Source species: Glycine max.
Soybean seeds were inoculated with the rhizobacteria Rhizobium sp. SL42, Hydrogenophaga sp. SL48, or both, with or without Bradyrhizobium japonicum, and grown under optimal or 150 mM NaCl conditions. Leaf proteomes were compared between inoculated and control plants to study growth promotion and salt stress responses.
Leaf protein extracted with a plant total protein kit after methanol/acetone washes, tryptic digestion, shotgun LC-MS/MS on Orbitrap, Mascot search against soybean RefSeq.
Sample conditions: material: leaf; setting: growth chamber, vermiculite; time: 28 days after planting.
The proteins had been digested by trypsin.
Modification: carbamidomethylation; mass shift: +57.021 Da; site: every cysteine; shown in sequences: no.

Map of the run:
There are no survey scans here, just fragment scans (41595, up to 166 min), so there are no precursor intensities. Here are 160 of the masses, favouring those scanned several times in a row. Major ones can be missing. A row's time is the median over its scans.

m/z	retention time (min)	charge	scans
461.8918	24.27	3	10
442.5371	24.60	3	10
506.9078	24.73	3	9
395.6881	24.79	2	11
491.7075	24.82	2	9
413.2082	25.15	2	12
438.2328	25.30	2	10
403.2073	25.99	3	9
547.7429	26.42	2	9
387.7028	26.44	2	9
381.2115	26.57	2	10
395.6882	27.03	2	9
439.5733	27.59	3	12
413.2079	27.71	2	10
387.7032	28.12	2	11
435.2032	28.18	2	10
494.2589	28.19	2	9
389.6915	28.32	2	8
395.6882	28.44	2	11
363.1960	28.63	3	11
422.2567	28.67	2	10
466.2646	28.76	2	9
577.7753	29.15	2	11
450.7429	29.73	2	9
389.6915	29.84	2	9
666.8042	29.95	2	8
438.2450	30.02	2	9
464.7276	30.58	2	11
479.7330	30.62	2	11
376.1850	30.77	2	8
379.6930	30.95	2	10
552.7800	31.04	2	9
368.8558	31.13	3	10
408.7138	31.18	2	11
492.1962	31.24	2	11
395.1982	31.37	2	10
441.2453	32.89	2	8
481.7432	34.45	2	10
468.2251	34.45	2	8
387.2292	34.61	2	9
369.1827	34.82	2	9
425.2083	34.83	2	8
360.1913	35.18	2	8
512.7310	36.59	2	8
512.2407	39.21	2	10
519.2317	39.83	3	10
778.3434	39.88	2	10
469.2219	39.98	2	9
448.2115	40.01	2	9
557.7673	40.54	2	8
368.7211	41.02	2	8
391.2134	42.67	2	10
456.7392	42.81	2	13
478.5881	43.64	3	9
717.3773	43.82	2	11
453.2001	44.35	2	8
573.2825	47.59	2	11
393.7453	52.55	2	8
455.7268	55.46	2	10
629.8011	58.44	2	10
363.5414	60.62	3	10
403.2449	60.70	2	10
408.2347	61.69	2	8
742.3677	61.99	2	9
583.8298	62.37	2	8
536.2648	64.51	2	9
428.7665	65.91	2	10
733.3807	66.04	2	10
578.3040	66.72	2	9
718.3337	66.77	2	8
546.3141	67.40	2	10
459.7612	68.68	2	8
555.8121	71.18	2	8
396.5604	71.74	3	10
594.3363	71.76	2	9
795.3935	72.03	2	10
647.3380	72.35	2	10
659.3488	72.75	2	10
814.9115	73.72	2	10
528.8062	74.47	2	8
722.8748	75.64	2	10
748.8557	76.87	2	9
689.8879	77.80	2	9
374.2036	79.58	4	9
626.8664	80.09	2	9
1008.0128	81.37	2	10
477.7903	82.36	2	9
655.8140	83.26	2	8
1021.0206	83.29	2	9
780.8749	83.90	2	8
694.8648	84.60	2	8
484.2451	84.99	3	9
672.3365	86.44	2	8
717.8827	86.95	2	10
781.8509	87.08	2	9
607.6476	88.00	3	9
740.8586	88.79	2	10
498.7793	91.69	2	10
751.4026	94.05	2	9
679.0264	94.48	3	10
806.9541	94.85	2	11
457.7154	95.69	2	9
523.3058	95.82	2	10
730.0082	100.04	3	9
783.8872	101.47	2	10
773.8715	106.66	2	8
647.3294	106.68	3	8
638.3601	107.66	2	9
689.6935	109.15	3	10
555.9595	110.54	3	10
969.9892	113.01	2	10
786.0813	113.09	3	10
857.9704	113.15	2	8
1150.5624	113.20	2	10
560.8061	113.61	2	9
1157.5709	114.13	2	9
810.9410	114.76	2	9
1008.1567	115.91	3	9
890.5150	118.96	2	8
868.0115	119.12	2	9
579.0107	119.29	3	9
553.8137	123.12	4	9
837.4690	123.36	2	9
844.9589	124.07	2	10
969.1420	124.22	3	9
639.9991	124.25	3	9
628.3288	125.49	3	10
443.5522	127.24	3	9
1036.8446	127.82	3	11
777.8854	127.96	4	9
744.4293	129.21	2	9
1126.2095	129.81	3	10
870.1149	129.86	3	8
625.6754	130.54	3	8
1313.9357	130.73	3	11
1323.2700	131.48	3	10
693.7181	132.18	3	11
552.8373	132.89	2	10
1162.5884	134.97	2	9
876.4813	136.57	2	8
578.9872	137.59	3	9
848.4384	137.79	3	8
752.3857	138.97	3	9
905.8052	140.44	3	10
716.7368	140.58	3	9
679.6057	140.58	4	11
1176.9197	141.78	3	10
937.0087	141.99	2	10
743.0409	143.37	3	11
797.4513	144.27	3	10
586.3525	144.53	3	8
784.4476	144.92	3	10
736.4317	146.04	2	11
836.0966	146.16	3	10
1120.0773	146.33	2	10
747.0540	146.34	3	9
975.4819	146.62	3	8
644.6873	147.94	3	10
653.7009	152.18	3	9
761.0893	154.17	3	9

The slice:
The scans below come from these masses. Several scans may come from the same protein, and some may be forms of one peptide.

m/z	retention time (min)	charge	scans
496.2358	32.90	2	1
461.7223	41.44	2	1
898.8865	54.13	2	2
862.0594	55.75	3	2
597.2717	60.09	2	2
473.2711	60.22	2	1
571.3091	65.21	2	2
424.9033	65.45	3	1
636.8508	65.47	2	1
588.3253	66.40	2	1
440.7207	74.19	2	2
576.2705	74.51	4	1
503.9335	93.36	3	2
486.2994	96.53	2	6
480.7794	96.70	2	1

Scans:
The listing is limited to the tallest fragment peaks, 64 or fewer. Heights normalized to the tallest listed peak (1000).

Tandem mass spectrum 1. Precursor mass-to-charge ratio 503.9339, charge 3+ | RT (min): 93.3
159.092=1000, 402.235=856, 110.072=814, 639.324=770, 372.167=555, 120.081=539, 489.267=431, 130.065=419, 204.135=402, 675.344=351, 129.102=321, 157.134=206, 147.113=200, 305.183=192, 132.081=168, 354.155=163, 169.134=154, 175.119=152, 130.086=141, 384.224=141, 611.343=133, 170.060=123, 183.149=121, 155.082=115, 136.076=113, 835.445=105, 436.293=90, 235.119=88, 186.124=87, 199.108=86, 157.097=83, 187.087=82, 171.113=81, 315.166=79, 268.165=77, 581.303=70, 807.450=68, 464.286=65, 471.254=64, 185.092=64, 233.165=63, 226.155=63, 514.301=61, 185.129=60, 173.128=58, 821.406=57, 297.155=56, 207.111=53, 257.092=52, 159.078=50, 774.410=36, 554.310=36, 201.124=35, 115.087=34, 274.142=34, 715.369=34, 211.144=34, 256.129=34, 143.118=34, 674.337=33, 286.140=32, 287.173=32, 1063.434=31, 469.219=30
What each peak is: 147.11 -> y1, 204.14 -> y2, 305.18 -> y3, 402.24 -> y4, 489.27 -> y5, 675.34 -> y6, 774.41 -> y7, 372.17 -> b3, 469.22 -> b4, 639.32 -> b6, 835.45 -> b8, 129.10 -> y1-H2O, 130.09 -> y1-NH3, 186.12 -> y2-H2O, 287.17 -> y3-H2O, 384.22 -> y4-H2O, 471.25 -> y5-H2O, 354.16 -> b3-H2O, 207.11 -> a2, 807.45 -> a8, 143.12 -> int. LG-CO, 155.08 -> int. GP, 157.10 -> int. SP-CO, 159.08 -> int. TG, 171.11 -> int. LG, 183.15 -> int. PL-CO, 185.09 -> int. SP, 199.11 -> int. PT, 211.14 -> int. PL, 235.12 -> int. HP, 256.13 -> int. PTG, 268.17 -> int. PLG, 286.14 -> int. SPT, 464.29 -> int. PLGPV, 110.07 -> imm(H), 120.08 -> imm(F), 159.09 -> imm(W)
Ranked matches:
  SFHPLGPVWSPTGK (secure)

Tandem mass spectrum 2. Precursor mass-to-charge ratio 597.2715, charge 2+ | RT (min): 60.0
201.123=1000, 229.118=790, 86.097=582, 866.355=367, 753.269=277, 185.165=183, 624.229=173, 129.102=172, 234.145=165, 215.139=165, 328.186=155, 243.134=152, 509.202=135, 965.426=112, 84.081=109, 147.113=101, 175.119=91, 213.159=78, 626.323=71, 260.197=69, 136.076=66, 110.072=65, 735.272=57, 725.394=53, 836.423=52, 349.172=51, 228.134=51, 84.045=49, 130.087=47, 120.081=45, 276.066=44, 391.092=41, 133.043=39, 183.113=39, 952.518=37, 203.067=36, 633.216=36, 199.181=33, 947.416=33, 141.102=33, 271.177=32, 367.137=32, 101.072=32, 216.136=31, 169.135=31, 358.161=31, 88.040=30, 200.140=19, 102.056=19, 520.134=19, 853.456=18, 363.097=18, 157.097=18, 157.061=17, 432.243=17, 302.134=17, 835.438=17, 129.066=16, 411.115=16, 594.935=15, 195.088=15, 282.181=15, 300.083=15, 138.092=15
What each peak is: 147.11 -> y1, 234.15 -> y2, 349.17 -> y3, 509.20 -> y4, 624.23 -> y5, 753.27 -> y6, 866.36 -> y7, 965.43 -> y8, 229.12 -> b2, 328.19 -> b3, 129.10 -> y1-H2O, 130.09 -> y1-NH3, 216.14 -> y2-H2O, 947.42 -> y8-H2O, 88.04 -> a1, 201.12 -> a2, 185.17 -> int. LV-CO, 203.07 -> int. DS, 213.16 -> int. LV, 276.07 -> int. DC, 358.16 -> int. IED, 363.10 -> int. CDS, 391.09 -> int. DCD, 520.13 -> int. EDCD, 84.05 -> imm(E-H2O), 84.08 -> imm(K-NH3), 86.10 -> imm(L/I), 102.06 -> imm(E), 133.04 -> imm(C(cam))
Ranked matches:
  DLVIEDCDSK (secure)
Probably mixed in: ELVQVGHGDLK/2 at m/z 597.83, with 243.13 -> b2, 260.20 -> y2, 432.24 -> y4, 626.32 -> y6, 725.39 -> y7, 853.46 -> y8, 952.52 -> y9

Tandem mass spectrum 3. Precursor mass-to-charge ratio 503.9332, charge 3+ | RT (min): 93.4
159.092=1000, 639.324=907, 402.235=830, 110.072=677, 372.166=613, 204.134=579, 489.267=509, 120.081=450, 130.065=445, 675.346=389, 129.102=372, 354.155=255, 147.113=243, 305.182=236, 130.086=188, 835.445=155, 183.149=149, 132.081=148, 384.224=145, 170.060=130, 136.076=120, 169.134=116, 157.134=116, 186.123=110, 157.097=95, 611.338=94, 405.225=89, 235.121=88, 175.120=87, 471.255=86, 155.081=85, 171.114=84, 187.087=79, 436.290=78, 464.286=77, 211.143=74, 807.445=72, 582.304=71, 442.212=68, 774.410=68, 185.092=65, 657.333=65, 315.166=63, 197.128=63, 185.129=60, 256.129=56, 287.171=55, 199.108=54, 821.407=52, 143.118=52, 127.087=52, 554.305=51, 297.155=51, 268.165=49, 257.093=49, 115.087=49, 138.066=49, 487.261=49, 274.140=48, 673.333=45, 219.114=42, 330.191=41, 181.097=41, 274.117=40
The same precursor as scan 1 and at about the same time. The peaks in common include that scan's b8, y1, y2, y3, y4, y5, y6 and y7.
What each peak is: 147.11 -> y1, 204.13 -> y2, 305.18 -> y3, 402.24 -> y4, 489.27 -> y5, 675.35 -> y6, 774.41 -> y7, 372.17 -> b3, 582.30 -> b5, 639.32 -> b6, 835.45 -> b8, 129.10 -> y1-H2O, 130.09 -> y1-NH3, 186.12 -> y2-H2O, 287.17 -> y3-H2O, 384.22 -> y4-H2O, 471.26 -> y5-H2O, 657.33 -> y6-H2O, 354.16 -> b3-H2O, 673.33 -> b13-H2O 2+, 554.31 -> a5, 127.09 -> int. GP-CO, 143.12 -> int. LG-CO, 155.08 -> int. GP, 157.10 -> int. SP-CO, 169.13 -> int. PV-CO, 171.11 -> int. LG, 181.10 -> int. PT-H2O, 183.15 -> int. PL-CO, 185.09 -> int. SP, 197.13 -> int. PV, 199.11 -> int. PT, 211.14 -> int. PL, 235.12 -> int. HP, 256.13 -> int. PTG, 268.17 -> int. PLG, 274.12 -> int. WS, 405.23 -> int. HPLG, 464.29 -> int. PLGPV, 110.07 -> imm(H), 120.08 -> imm(F), 159.09 -> imm(W)
Ranked matches:
  SFHPLGPVWSPTGK (secure)

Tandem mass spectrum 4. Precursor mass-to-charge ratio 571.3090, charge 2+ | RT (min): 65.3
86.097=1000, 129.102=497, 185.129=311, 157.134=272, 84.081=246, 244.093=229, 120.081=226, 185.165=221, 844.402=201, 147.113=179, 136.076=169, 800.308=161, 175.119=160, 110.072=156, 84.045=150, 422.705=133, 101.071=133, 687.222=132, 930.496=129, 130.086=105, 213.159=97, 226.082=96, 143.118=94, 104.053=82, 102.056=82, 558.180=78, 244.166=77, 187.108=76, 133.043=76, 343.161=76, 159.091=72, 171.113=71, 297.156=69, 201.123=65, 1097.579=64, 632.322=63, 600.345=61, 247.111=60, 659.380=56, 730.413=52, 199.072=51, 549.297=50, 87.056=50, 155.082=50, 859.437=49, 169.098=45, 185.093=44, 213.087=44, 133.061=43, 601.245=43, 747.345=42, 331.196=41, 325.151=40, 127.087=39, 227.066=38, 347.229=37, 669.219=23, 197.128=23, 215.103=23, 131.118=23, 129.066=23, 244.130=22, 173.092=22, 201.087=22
What each peak is: 147.11 -> y1, 244.17 -> y2, 331.20 -> y3, 632.32 -> y6, 747.35 -> y7, 844.40 -> y8, 422.71 -> y8 2+, 185.13 -> b2, 129.10 -> y1-H2O, 130.09 -> y1-NH3, 157.13 -> a2, 601.25 -> int. PDTEAS, 84.05 -> imm(E-H2O), 84.08 -> imm(K-NH3), 86.10 -> imm(L/I), 102.06 -> imm(E)
Ranked matches:
  ALLPDTEASPK (secure)

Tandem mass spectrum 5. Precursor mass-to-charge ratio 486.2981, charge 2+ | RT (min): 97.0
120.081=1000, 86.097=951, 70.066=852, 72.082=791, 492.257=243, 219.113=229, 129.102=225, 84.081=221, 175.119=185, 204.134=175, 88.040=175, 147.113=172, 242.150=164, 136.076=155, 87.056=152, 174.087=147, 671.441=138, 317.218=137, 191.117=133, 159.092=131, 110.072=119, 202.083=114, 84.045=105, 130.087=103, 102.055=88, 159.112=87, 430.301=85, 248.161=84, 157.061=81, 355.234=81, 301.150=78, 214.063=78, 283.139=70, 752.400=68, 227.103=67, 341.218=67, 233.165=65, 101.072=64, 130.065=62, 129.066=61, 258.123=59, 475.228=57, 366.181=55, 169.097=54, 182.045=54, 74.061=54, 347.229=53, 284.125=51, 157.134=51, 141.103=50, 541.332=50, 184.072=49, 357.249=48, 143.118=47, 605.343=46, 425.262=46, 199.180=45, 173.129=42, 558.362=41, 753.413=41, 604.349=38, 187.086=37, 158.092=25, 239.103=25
What each peak is: 147.11 -> y1, 204.13 -> y2, 317.22 -> y3, 430.30 -> y4, 558.36 -> y5, 671.44 -> y6, 202.08 -> b2, 301.15 -> b3, 129.10 -> y1-H2O, 130.09 -> y1-NH3, 541.33 -> y5-NH3, 184.07 -> b2-H2O, 283.14 -> b3-H2O, 284.13 -> b3-NH3, 87.06 -> a1, 174.09 -> a2, 341.22 -> int. VLQ, 355.23 -> int. LQI, 72.08 -> imm(V), 84.05 -> imm(Q-NH3), 84.08 -> imm(K-NH3), 86.10 -> imm(L/I), 101.07 -> imm(Q)
Ranked matches:
  NSVLQILGK (secure)

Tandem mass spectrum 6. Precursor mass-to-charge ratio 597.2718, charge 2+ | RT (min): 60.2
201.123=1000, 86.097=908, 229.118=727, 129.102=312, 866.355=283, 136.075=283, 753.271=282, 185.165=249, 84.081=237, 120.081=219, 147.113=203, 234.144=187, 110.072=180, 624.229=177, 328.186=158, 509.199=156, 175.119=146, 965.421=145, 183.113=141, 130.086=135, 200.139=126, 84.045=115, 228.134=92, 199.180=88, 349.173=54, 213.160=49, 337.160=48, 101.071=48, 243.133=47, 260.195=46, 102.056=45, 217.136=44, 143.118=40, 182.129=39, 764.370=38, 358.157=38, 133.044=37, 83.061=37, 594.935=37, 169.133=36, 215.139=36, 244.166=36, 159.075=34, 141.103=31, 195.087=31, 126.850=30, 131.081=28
The same precursor as scan 2 and at about the same time. Recurring here: that scan's y1, y2, y3, y4, y5, y6, y7 and y8.
What each peak is: 147.11 -> y1, 234.14 -> y2, 349.17 -> y3, 509.20 -> y4, 624.23 -> y5, 753.27 -> y6, 866.36 -> y7, 965.42 -> y8, 229.12 -> b2, 328.19 -> b3, 129.10 -> y1-H2O, 130.09 -> y1-NH3, 201.12 -> a2, 185.17 -> int. LV-CO, 213.16 -> int. LV, 215.14 -> int. IE-CO, 243.13 -> int. IE, 84.05 -> imm(E-H2O), 84.08 -> imm(K-NH3), 86.10 -> imm(L/I), 102.06 -> imm(E), 133.04 -> imm(C(cam))
Ranked matches:
  DLVIEDCDSK (secure)

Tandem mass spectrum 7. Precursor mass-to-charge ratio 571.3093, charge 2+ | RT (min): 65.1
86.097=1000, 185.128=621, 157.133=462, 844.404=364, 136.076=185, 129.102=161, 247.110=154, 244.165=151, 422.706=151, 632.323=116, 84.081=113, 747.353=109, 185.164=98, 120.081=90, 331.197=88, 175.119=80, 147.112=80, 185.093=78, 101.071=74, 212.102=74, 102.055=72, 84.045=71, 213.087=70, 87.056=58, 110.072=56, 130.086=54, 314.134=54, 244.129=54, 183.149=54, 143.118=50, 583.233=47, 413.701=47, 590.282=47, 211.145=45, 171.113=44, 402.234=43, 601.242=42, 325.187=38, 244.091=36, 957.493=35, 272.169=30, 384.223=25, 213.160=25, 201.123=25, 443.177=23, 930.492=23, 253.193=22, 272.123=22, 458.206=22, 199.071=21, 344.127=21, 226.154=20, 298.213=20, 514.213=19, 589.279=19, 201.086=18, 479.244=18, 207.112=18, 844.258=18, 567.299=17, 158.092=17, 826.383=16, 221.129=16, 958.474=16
The same precursor as scan 4 and at about the same time. The peaks in common include scan 4's b2, y1, y2, y3, y6, y7, y8 and y8 2+.
What each peak is: 147.11 -> y1, 244.17 -> y2, 331.20 -> y3, 402.23 -> y4, 632.32 -> y6, 747.35 -> y7, 844.40 -> y8, 422.71 -> y8 2+, 957.49 -> y9, 479.24 -> y9 2+, 185.13 -> b2, 298.21 -> b3, 129.10 -> y1-H2O, 130.09 -> y1-NH3, 226.15 -> y2-H2O, 384.22 -> y4-H2O, 826.38 -> y8-H2O, 413.70 -> y8-H2O 2+, 157.13 -> a2, 183.15 -> int. LP-CO, 185.09 -> int. SP, 201.09 -> int. EA, 211.15 -> int. LP, 213.09 -> int. PD, 314.13 -> int. PDT, 443.18 -> int. PDTE, 514.21 -> int. PDTEA, 601.24 -> int. PDTEAS, 84.05 -> imm(E-H2O), 84.08 -> imm(K-NH3), 86.10 -> imm(L/I), 102.06 -> imm(E)
Ranked matches:
  ALLPDTEASPK (secure)

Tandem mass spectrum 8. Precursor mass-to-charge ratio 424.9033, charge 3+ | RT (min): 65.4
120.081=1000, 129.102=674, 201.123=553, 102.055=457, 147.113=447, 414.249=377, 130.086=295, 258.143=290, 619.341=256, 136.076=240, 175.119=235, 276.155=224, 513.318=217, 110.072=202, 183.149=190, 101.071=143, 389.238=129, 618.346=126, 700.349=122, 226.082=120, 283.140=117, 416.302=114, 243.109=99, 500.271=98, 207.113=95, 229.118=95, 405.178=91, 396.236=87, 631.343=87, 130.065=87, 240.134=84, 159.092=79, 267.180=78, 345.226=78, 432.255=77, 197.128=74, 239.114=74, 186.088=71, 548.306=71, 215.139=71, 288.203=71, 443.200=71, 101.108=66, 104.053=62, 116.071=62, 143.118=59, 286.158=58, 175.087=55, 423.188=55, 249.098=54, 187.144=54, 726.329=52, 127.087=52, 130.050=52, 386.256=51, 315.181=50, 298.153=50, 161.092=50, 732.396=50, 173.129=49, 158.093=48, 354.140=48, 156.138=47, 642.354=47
What each peak is: 147.11 -> y1, 276.16 -> y2, 389.24 -> y3, 631.34 -> y5, 315.18 -> b2, 158.09 -> b2 2+, 414.25 -> b3, 513.32 -> b4, 642.35 -> b5, 129.10 -> y1-H2O, 130.09 -> y1-NH3, 258.14 -> y2-H2O, 500.27 -> y4-NH3, 298.15 -> b2-NH3, 396.24 -> b3-H2O, 101.11 -> a1, 386.26 -> a3, 101.07 -> imm(Q), 102.06 -> imm(E), 159.09 -> imm(W)
Ranked matches:
  KWVVENQIEK (secure)

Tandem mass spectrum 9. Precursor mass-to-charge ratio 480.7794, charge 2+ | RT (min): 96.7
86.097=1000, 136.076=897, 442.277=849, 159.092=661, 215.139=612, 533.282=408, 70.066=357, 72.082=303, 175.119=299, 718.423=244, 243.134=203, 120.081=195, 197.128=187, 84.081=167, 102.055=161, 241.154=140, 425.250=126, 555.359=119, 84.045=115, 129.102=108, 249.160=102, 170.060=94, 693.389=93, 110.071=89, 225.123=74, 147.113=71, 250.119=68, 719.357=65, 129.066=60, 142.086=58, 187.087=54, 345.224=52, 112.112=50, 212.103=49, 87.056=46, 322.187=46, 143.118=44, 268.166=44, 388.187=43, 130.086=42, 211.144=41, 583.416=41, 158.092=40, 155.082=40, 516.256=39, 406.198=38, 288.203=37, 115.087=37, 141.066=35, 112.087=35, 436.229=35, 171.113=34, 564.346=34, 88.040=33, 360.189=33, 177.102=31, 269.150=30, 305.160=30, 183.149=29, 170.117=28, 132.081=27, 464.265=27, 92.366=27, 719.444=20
What each peak is: 175.12 -> y1, 288.20 -> y2, 345.22 -> y3, 442.28 -> y4, 555.36 -> y5, 718.42 -> y6, 243.13 -> b2, 406.20 -> b3, 158.09 -> y1-NH3, 425.25 -> y4-NH3, 225.12 -> b2-H2O, 388.19 -> b3-H2O, 102.06 -> a1, 215.14 -> a2, 143.12 -> int. GL-CO, 155.08 -> int. PG, 171.11 -> int. GL, 183.15 -> int. LP-CO, 211.14 -> int. LP, 268.17 -> int. LPG, 70.07 -> imm(P), 84.05 -> imm(E-H2O), 86.10 -> imm(L/I), 112.09 -> imm(R-NH3), 136.08 -> imm(Y)
Ranked matches:
  ELYLPGLR (secure)

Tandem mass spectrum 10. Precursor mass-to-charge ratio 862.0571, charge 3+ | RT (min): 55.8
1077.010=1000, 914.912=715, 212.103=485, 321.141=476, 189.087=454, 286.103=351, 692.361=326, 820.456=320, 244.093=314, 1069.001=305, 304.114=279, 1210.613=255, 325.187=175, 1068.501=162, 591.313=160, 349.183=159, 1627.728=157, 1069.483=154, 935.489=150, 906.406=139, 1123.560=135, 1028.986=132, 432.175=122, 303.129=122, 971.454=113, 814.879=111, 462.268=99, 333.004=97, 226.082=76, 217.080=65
What each peak is: 349.18 -> y3, 462.27 -> y4, 591.31 -> y5, 692.36 -> y6, 820.46 -> y7, 935.49 -> y8, 1123.56 -> y10, 1627.73 -> y15, 914.91 -> y17 2+, 971.45 -> y18 2+, 1077.01 -> y20 2+, 189.09 -> b2, 304.11 -> b3, 432.18 -> b4, 906.41 -> y17-NH3 2+, 1068.50 -> y20-NH3 2+, 286.10 -> b3-H2O, 212.10 -> int. PN, 244.09 -> int. DQ, 325.19 -> int. PNL, 1069.00 -> y20-NH3 2+ isotope
Ranked matches:
  STDQPNLSNSSNESSTDKTELSSR (secure)

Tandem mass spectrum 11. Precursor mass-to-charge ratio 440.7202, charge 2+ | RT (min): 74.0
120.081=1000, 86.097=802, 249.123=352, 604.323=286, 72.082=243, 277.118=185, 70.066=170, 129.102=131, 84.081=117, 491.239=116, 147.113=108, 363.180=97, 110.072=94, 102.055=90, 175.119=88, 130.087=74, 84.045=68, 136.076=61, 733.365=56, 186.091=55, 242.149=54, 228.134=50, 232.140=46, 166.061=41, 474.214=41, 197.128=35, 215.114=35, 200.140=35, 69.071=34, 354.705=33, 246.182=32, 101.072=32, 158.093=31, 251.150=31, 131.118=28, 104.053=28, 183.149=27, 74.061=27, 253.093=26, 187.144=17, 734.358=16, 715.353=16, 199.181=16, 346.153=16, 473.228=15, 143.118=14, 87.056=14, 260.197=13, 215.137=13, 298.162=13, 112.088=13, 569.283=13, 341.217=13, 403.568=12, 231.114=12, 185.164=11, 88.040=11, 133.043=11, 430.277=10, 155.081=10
What each peak is: 175.12 -> y1, 232.14 -> y2, 363.18 -> y3, 491.24 -> y4, 604.32 -> y5, 733.37 -> y6, 277.12 -> b2, 158.09 -> y1-NH3, 215.11 -> y2-NH3, 346.15 -> y3-NH3, 473.23 -> y4-H2O, 474.21 -> y4-NH3, 715.35 -> y6-H2O, 249.12 -> a2, 242.15 -> int. LQ, 84.05 -> imm(E-H2O), 86.10 -> imm(L/I), 101.07 -> imm(Q), 102.06 -> imm(E), 104.05 -> imm(M), 112.09 -> imm(R-NH3), 120.08 -> imm(F)
Ranked matches:
  FELQMGR (secure)

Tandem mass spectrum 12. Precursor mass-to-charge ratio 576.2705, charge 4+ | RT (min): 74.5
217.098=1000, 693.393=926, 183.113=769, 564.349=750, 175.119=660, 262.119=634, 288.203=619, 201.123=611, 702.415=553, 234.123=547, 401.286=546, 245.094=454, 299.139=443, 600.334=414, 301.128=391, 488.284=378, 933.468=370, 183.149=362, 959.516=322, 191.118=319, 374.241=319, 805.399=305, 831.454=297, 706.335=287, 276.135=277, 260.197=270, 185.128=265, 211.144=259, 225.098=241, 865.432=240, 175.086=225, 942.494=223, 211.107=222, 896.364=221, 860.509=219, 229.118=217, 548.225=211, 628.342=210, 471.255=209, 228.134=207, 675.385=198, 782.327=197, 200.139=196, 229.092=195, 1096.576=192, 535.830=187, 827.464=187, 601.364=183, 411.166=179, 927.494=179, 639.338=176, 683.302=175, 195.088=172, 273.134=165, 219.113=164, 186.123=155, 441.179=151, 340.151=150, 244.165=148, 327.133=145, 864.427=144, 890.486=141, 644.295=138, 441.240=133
What each peak is: 260.20 -> y2, 374.24 -> y3, 488.28 -> y4, 601.36 -> y5, 702.42 -> y6, 831.45 -> y7, 959.52 -> y8, 1096.58 -> y9, 262.12 -> b2, 471.26 -> y4-NH3, 942.49 -> y8-NH3, 245.09 -> b2-NH3, 234.12 -> a2
Ranked matches:
  FNFSHGTHDYHQETLNNLK (secure)

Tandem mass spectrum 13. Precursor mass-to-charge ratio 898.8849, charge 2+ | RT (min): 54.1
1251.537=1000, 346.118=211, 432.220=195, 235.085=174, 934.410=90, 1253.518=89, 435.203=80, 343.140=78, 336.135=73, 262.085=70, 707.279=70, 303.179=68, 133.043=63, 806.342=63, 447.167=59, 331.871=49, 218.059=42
What each peak is: 303.18 -> y3, 432.22 -> y4, 707.28 -> y6, 806.34 -> y7, 934.41 -> y8, 1251.54 -> y11, 343.14 -> b3-H2O, 218.06 -> int. CG, 262.09 -> int. TC, 346.12 -> int. CGQ, 447.17 -> int. TCGQ, 133.04 -> imm(C(cam))
Ranked matches:
  VTCGQPGYQVCDEGAR (probable)

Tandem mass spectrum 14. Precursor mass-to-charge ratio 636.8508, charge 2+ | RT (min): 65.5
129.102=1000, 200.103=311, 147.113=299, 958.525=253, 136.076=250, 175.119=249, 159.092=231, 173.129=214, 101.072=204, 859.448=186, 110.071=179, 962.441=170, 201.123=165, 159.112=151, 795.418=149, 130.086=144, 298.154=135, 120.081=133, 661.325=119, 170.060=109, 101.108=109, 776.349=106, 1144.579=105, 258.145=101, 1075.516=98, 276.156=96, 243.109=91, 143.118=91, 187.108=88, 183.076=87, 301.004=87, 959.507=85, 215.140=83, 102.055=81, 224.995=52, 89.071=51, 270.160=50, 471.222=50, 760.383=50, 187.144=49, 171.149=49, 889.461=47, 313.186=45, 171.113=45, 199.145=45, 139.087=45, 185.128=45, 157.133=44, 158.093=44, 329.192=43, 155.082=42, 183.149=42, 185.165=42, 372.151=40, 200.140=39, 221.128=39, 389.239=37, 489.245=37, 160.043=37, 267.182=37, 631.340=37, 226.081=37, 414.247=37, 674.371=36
Same neutral mass as scan 8, at another charge and at about the same time. Shared peaks include scan 8's b3, y1, y2, y3 and y5.
What each peak is: 147.11 -> y1, 276.16 -> y2, 389.24 -> y3, 631.34 -> y5, 760.38 -> y6, 859.45 -> y7, 958.53 -> y8, 1144.58 -> y9, 414.25 -> b3, 129.10 -> y1-H2O, 130.09 -> y1-NH3, 258.15 -> y2-H2O, 298.15 -> b2-NH3, 101.11 -> a1, 372.15 -> int. ENQ, 471.22 -> int. VENQ, 101.07 -> imm(Q), 102.06 -> imm(E), 159.09 -> imm(W)
Ranked matches:
  KWVVENQIEK (secure)

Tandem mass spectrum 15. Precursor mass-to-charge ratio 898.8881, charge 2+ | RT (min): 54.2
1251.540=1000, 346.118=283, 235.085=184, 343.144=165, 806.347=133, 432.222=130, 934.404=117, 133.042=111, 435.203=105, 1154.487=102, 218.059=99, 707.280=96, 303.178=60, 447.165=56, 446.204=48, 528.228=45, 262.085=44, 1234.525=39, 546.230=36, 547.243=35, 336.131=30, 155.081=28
Same precursor as scan 13 and at about the same time. The peaks in common include scan 13's y3, y4, y6, y7, y8 and y11.
What each peak is: 303.18 -> y3, 432.22 -> y4, 547.24 -> y5, 707.28 -> y6, 806.35 -> y7, 934.40 -> y8, 1154.49 -> y10, 1251.54 -> y11, 546.23 -> b5, 1234.53 -> y11-NH3, 343.14 -> b3-H2O, 528.23 -> b5-H2O, 155.08 -> int. PG, 218.06 -> int. CG, 262.09 -> int. TC, 346.12 -> int. CGQ, 446.20 -> int. QPGY, 447.17 -> int. TCGQ, 133.04 -> imm(C(cam))
Ranked matches:
  VTCGQPGYQVCDEGAR (secure)

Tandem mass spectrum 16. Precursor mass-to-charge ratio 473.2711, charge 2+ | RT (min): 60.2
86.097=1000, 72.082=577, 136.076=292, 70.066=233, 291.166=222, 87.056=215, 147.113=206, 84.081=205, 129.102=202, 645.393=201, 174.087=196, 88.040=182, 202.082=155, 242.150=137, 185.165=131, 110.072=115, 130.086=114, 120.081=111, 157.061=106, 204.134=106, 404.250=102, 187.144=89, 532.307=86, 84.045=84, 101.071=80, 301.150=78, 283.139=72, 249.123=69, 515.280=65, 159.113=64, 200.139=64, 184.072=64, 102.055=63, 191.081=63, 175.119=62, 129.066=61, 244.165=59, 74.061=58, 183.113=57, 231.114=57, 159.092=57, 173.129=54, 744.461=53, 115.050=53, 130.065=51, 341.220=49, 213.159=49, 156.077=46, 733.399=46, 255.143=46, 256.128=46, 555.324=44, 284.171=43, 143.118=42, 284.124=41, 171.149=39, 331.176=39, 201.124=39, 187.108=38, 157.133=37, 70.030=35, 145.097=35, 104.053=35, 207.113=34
What each peak is: 147.11 -> y1, 204.13 -> y2, 291.17 -> y3, 404.25 -> y4, 532.31 -> y5, 645.39 -> y6, 744.46 -> y7, 202.08 -> b2, 301.15 -> b3, 129.10 -> y1-H2O, 130.09 -> y1-NH3, 187.11 -> y2-NH3, 515.28 -> y5-NH3, 184.07 -> b2-H2O, 283.14 -> b3-H2O, 284.12 -> b3-NH3, 87.06 -> a1, 174.09 -> a2, 173.13 -> int. IS-CO, 183.11 -> int. IS-H2O, 185.17 -> int. VL-CO, 201.12 -> int. IS, 213.16 -> int. VL, 242.15 -> int. LQ, 341.22 -> int. VLQ, 72.08 -> imm(V), 84.05 -> imm(Q-NH3), 84.08 -> imm(K-NH3), 86.10 -> imm(L/I), 101.07 -> imm(Q)
Ranked matches:
  NSVLQISGK (secure)

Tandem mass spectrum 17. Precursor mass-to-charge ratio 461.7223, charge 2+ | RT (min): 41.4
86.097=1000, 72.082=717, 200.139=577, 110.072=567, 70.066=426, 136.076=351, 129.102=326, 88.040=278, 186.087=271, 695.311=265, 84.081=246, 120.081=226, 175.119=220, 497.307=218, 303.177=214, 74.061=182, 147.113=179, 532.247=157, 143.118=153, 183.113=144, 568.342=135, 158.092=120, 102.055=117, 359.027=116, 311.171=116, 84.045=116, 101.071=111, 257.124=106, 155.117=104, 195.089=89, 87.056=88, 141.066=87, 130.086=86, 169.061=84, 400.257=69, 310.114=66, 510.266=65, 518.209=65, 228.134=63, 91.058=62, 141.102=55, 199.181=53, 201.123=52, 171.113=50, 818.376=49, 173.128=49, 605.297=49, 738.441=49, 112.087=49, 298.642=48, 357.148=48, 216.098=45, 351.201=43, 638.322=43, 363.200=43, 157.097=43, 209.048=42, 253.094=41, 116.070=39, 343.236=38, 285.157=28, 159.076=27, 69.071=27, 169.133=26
What each peak is: 175.12 -> y1, 303.18 -> y3, 532.25 -> y5, 695.31 -> y6, 228.13 -> b2, 158.09 -> y1-NH3, 87.06 -> a1, 200.14 -> a2, 363.20 -> a3, 86.10 -> imm(L/I), 88.04 -> imm(D), 112.09 -> imm(R-NH3), 136.08 -> imm(Y)
Ranked matches:
  NLYNDGAR (uncertain)

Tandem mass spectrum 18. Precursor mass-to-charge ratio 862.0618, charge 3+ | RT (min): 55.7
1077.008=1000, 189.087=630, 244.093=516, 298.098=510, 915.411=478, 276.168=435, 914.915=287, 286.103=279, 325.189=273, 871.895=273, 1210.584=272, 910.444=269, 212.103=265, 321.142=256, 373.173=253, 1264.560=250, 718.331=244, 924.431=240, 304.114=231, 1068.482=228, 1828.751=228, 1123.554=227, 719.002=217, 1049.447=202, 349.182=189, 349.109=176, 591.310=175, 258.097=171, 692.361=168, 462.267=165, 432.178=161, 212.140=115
Same precursor as scan 10 and at about the same time. Recurring here: that scan's b4, y3, y4, y5, y6, y10, y17 2+ and y20 2+.
What each peak is: 349.18 -> y3, 462.27 -> y4, 591.31 -> y5, 692.36 -> y6, 1123.55 -> y10, 1210.58 -> y11, 914.92 -> y17 2+, 1077.01 -> y20 2+, 189.09 -> b2, 304.11 -> b3, 432.18 -> b4, 718.33 -> y13-H2O 2+, 1068.48 -> y20-NH3 2+, 286.10 -> b3-H2O, 212.10 -> int. PN, 244.09 -> int. DQ, 325.19 -> int. PNL, 915.41 -> y17 2+ isotope
Ranked matches:
  STDQPNLSNSSNESSTDKTELSSR (probable)

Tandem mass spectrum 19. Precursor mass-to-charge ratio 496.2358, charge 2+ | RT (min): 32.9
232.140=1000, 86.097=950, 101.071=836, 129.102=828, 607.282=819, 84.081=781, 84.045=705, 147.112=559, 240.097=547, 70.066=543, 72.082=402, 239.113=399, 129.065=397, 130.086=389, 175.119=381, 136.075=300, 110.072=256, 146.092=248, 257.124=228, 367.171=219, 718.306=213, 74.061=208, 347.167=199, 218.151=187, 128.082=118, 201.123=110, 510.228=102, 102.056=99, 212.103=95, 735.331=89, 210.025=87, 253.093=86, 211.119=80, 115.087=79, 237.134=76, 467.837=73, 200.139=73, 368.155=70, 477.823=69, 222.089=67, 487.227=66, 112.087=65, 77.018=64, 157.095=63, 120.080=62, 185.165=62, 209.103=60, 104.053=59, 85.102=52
What each peak is: 175.12 -> y1, 232.14 -> y2, 347.17 -> y3, 510.23 -> y4, 607.28 -> y5, 257.12 -> b2, 239.11 -> b2-H2O, 240.10 -> b2-NH3, 367.17 -> b3-H2O, 368.16 -> b3-NH3, 101.07 -> a1, 487.23 -> prec-H2O 2+, 70.07 -> imm(P), 84.05 -> imm(Q-NH3), 112.09 -> imm(R-NH3), 136.08 -> imm(Y)
Ranked matches:
  QQQPYDGR (probable)

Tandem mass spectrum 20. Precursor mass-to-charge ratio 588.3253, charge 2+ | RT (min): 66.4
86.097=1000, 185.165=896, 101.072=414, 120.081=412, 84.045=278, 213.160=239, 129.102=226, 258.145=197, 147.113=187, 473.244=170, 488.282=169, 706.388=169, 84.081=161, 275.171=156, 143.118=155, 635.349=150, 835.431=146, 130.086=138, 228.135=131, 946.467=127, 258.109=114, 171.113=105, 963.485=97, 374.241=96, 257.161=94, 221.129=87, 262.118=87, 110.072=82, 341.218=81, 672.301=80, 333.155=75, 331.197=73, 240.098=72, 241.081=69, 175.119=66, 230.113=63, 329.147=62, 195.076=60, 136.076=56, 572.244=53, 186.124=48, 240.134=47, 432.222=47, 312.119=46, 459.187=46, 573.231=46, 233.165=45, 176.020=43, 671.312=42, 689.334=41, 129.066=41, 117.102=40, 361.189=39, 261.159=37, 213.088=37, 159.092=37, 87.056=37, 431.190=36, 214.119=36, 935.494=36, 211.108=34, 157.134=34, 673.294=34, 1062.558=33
What each peak is: 147.11 -> y1, 275.17 -> y2, 374.24 -> y3, 488.28 -> y4, 635.35 -> y5, 706.39 -> y6, 835.43 -> y7, 963.49 -> y8, 1062.56 -> y9, 213.16 -> b2, 341.22 -> b3, 129.10 -> y1-H2O, 130.09 -> y1-NH3, 257.16 -> y2-H2O, 258.15 -> y2-NH3, 946.47 -> y8-NH3, 473.24 -> y8-H2O 2+, 185.17 -> a2, 186.12 -> int. NV-CO, 214.12 -> int. NV, 228.14 -> int. VQ, 230.11 -> int. QE-CO, 240.10 -> int. QE-H2O, 258.11 -> int. QE, 262.12 -> int. FN, 329.15 -> int. QEA, 333.16 -> int. AFN, 361.19 -> int. FNV, 432.22 -> int. AFNV, 84.05 -> imm(E-H2O), 84.08 -> imm(K-NH3), 86.10 -> imm(L/I), 87.06 -> imm(N), 101.07 -> imm(Q), 120.08 -> imm(F)
Ranked matches:
  LVQEAFNVQK (secure)

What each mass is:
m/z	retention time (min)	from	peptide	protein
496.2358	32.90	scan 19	QQQPYDGR	Pyruvate kinase, cytosolic isozyme (Q42806)
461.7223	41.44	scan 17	NLYNDGAR (only a guess)	Uncharacterized protein (I1JR35), if the peptide is right
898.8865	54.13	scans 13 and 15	VTCGQPGYQVCDEGAR	Uncharacterized protein (I1JR35)
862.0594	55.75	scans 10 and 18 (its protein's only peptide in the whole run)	STDQPNLSNSSNESSTDKTELSSR	DUF3082 domain-containing protein (I1LV38) (rests on one peptide)
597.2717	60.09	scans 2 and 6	DLVIEDCDSK	Adenylyl cyclase-associated protein (I1LQ43)
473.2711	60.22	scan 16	NSVLQISGK	a variant or close relative of Adenylyl cyclase-associated protein (I1LQ43)
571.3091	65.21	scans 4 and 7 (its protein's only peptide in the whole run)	ALLPDTEASPK	polyribonucleotide nucleotidyltransferase (A0A0R0EVK5) (rests on one peptide)
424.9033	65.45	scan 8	KWVVENQIEK	Adenylyl cyclase-associated protein (I1LQ43)
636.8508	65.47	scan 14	KWVVENQIEK	Adenylyl cyclase-associated protein (I1LQ43)
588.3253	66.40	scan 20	LVQEAFNVQK	Adenylyl cyclase-associated protein (I1LQ43)
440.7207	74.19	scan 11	FELQMGR	Adenylyl cyclase-associated protein (I1LQ43)
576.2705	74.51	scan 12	FNFSHGTHDYHQETLNNLK	Pyruvate kinase, cytosolic isozyme (Q42806)
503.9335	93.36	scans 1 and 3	SFHPLGPVWSPTGK	Adenylyl cyclase-associated protein (I1LQ43)
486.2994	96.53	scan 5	NSVLQILGK	Adenylyl cyclase-associated protein (I1LQ43)
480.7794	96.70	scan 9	ELYLPGLR	Adenylyl cyclase-associated protein (I1LQ43)

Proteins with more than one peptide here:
- Scans 1, 2, 3, 5, 6, 8, 9, 11, 14, 16 and 20: 8 peptides of Adenylyl cyclase-associated protein (LOC100780824, I1LQ43) or of its close relatives.
- Scans 12 and 19: 2 peptides of Pyruvate kinase, cytosolic isozyme (Q42806). These scans cover residues 12-19 and 52-70 of its 511 residues.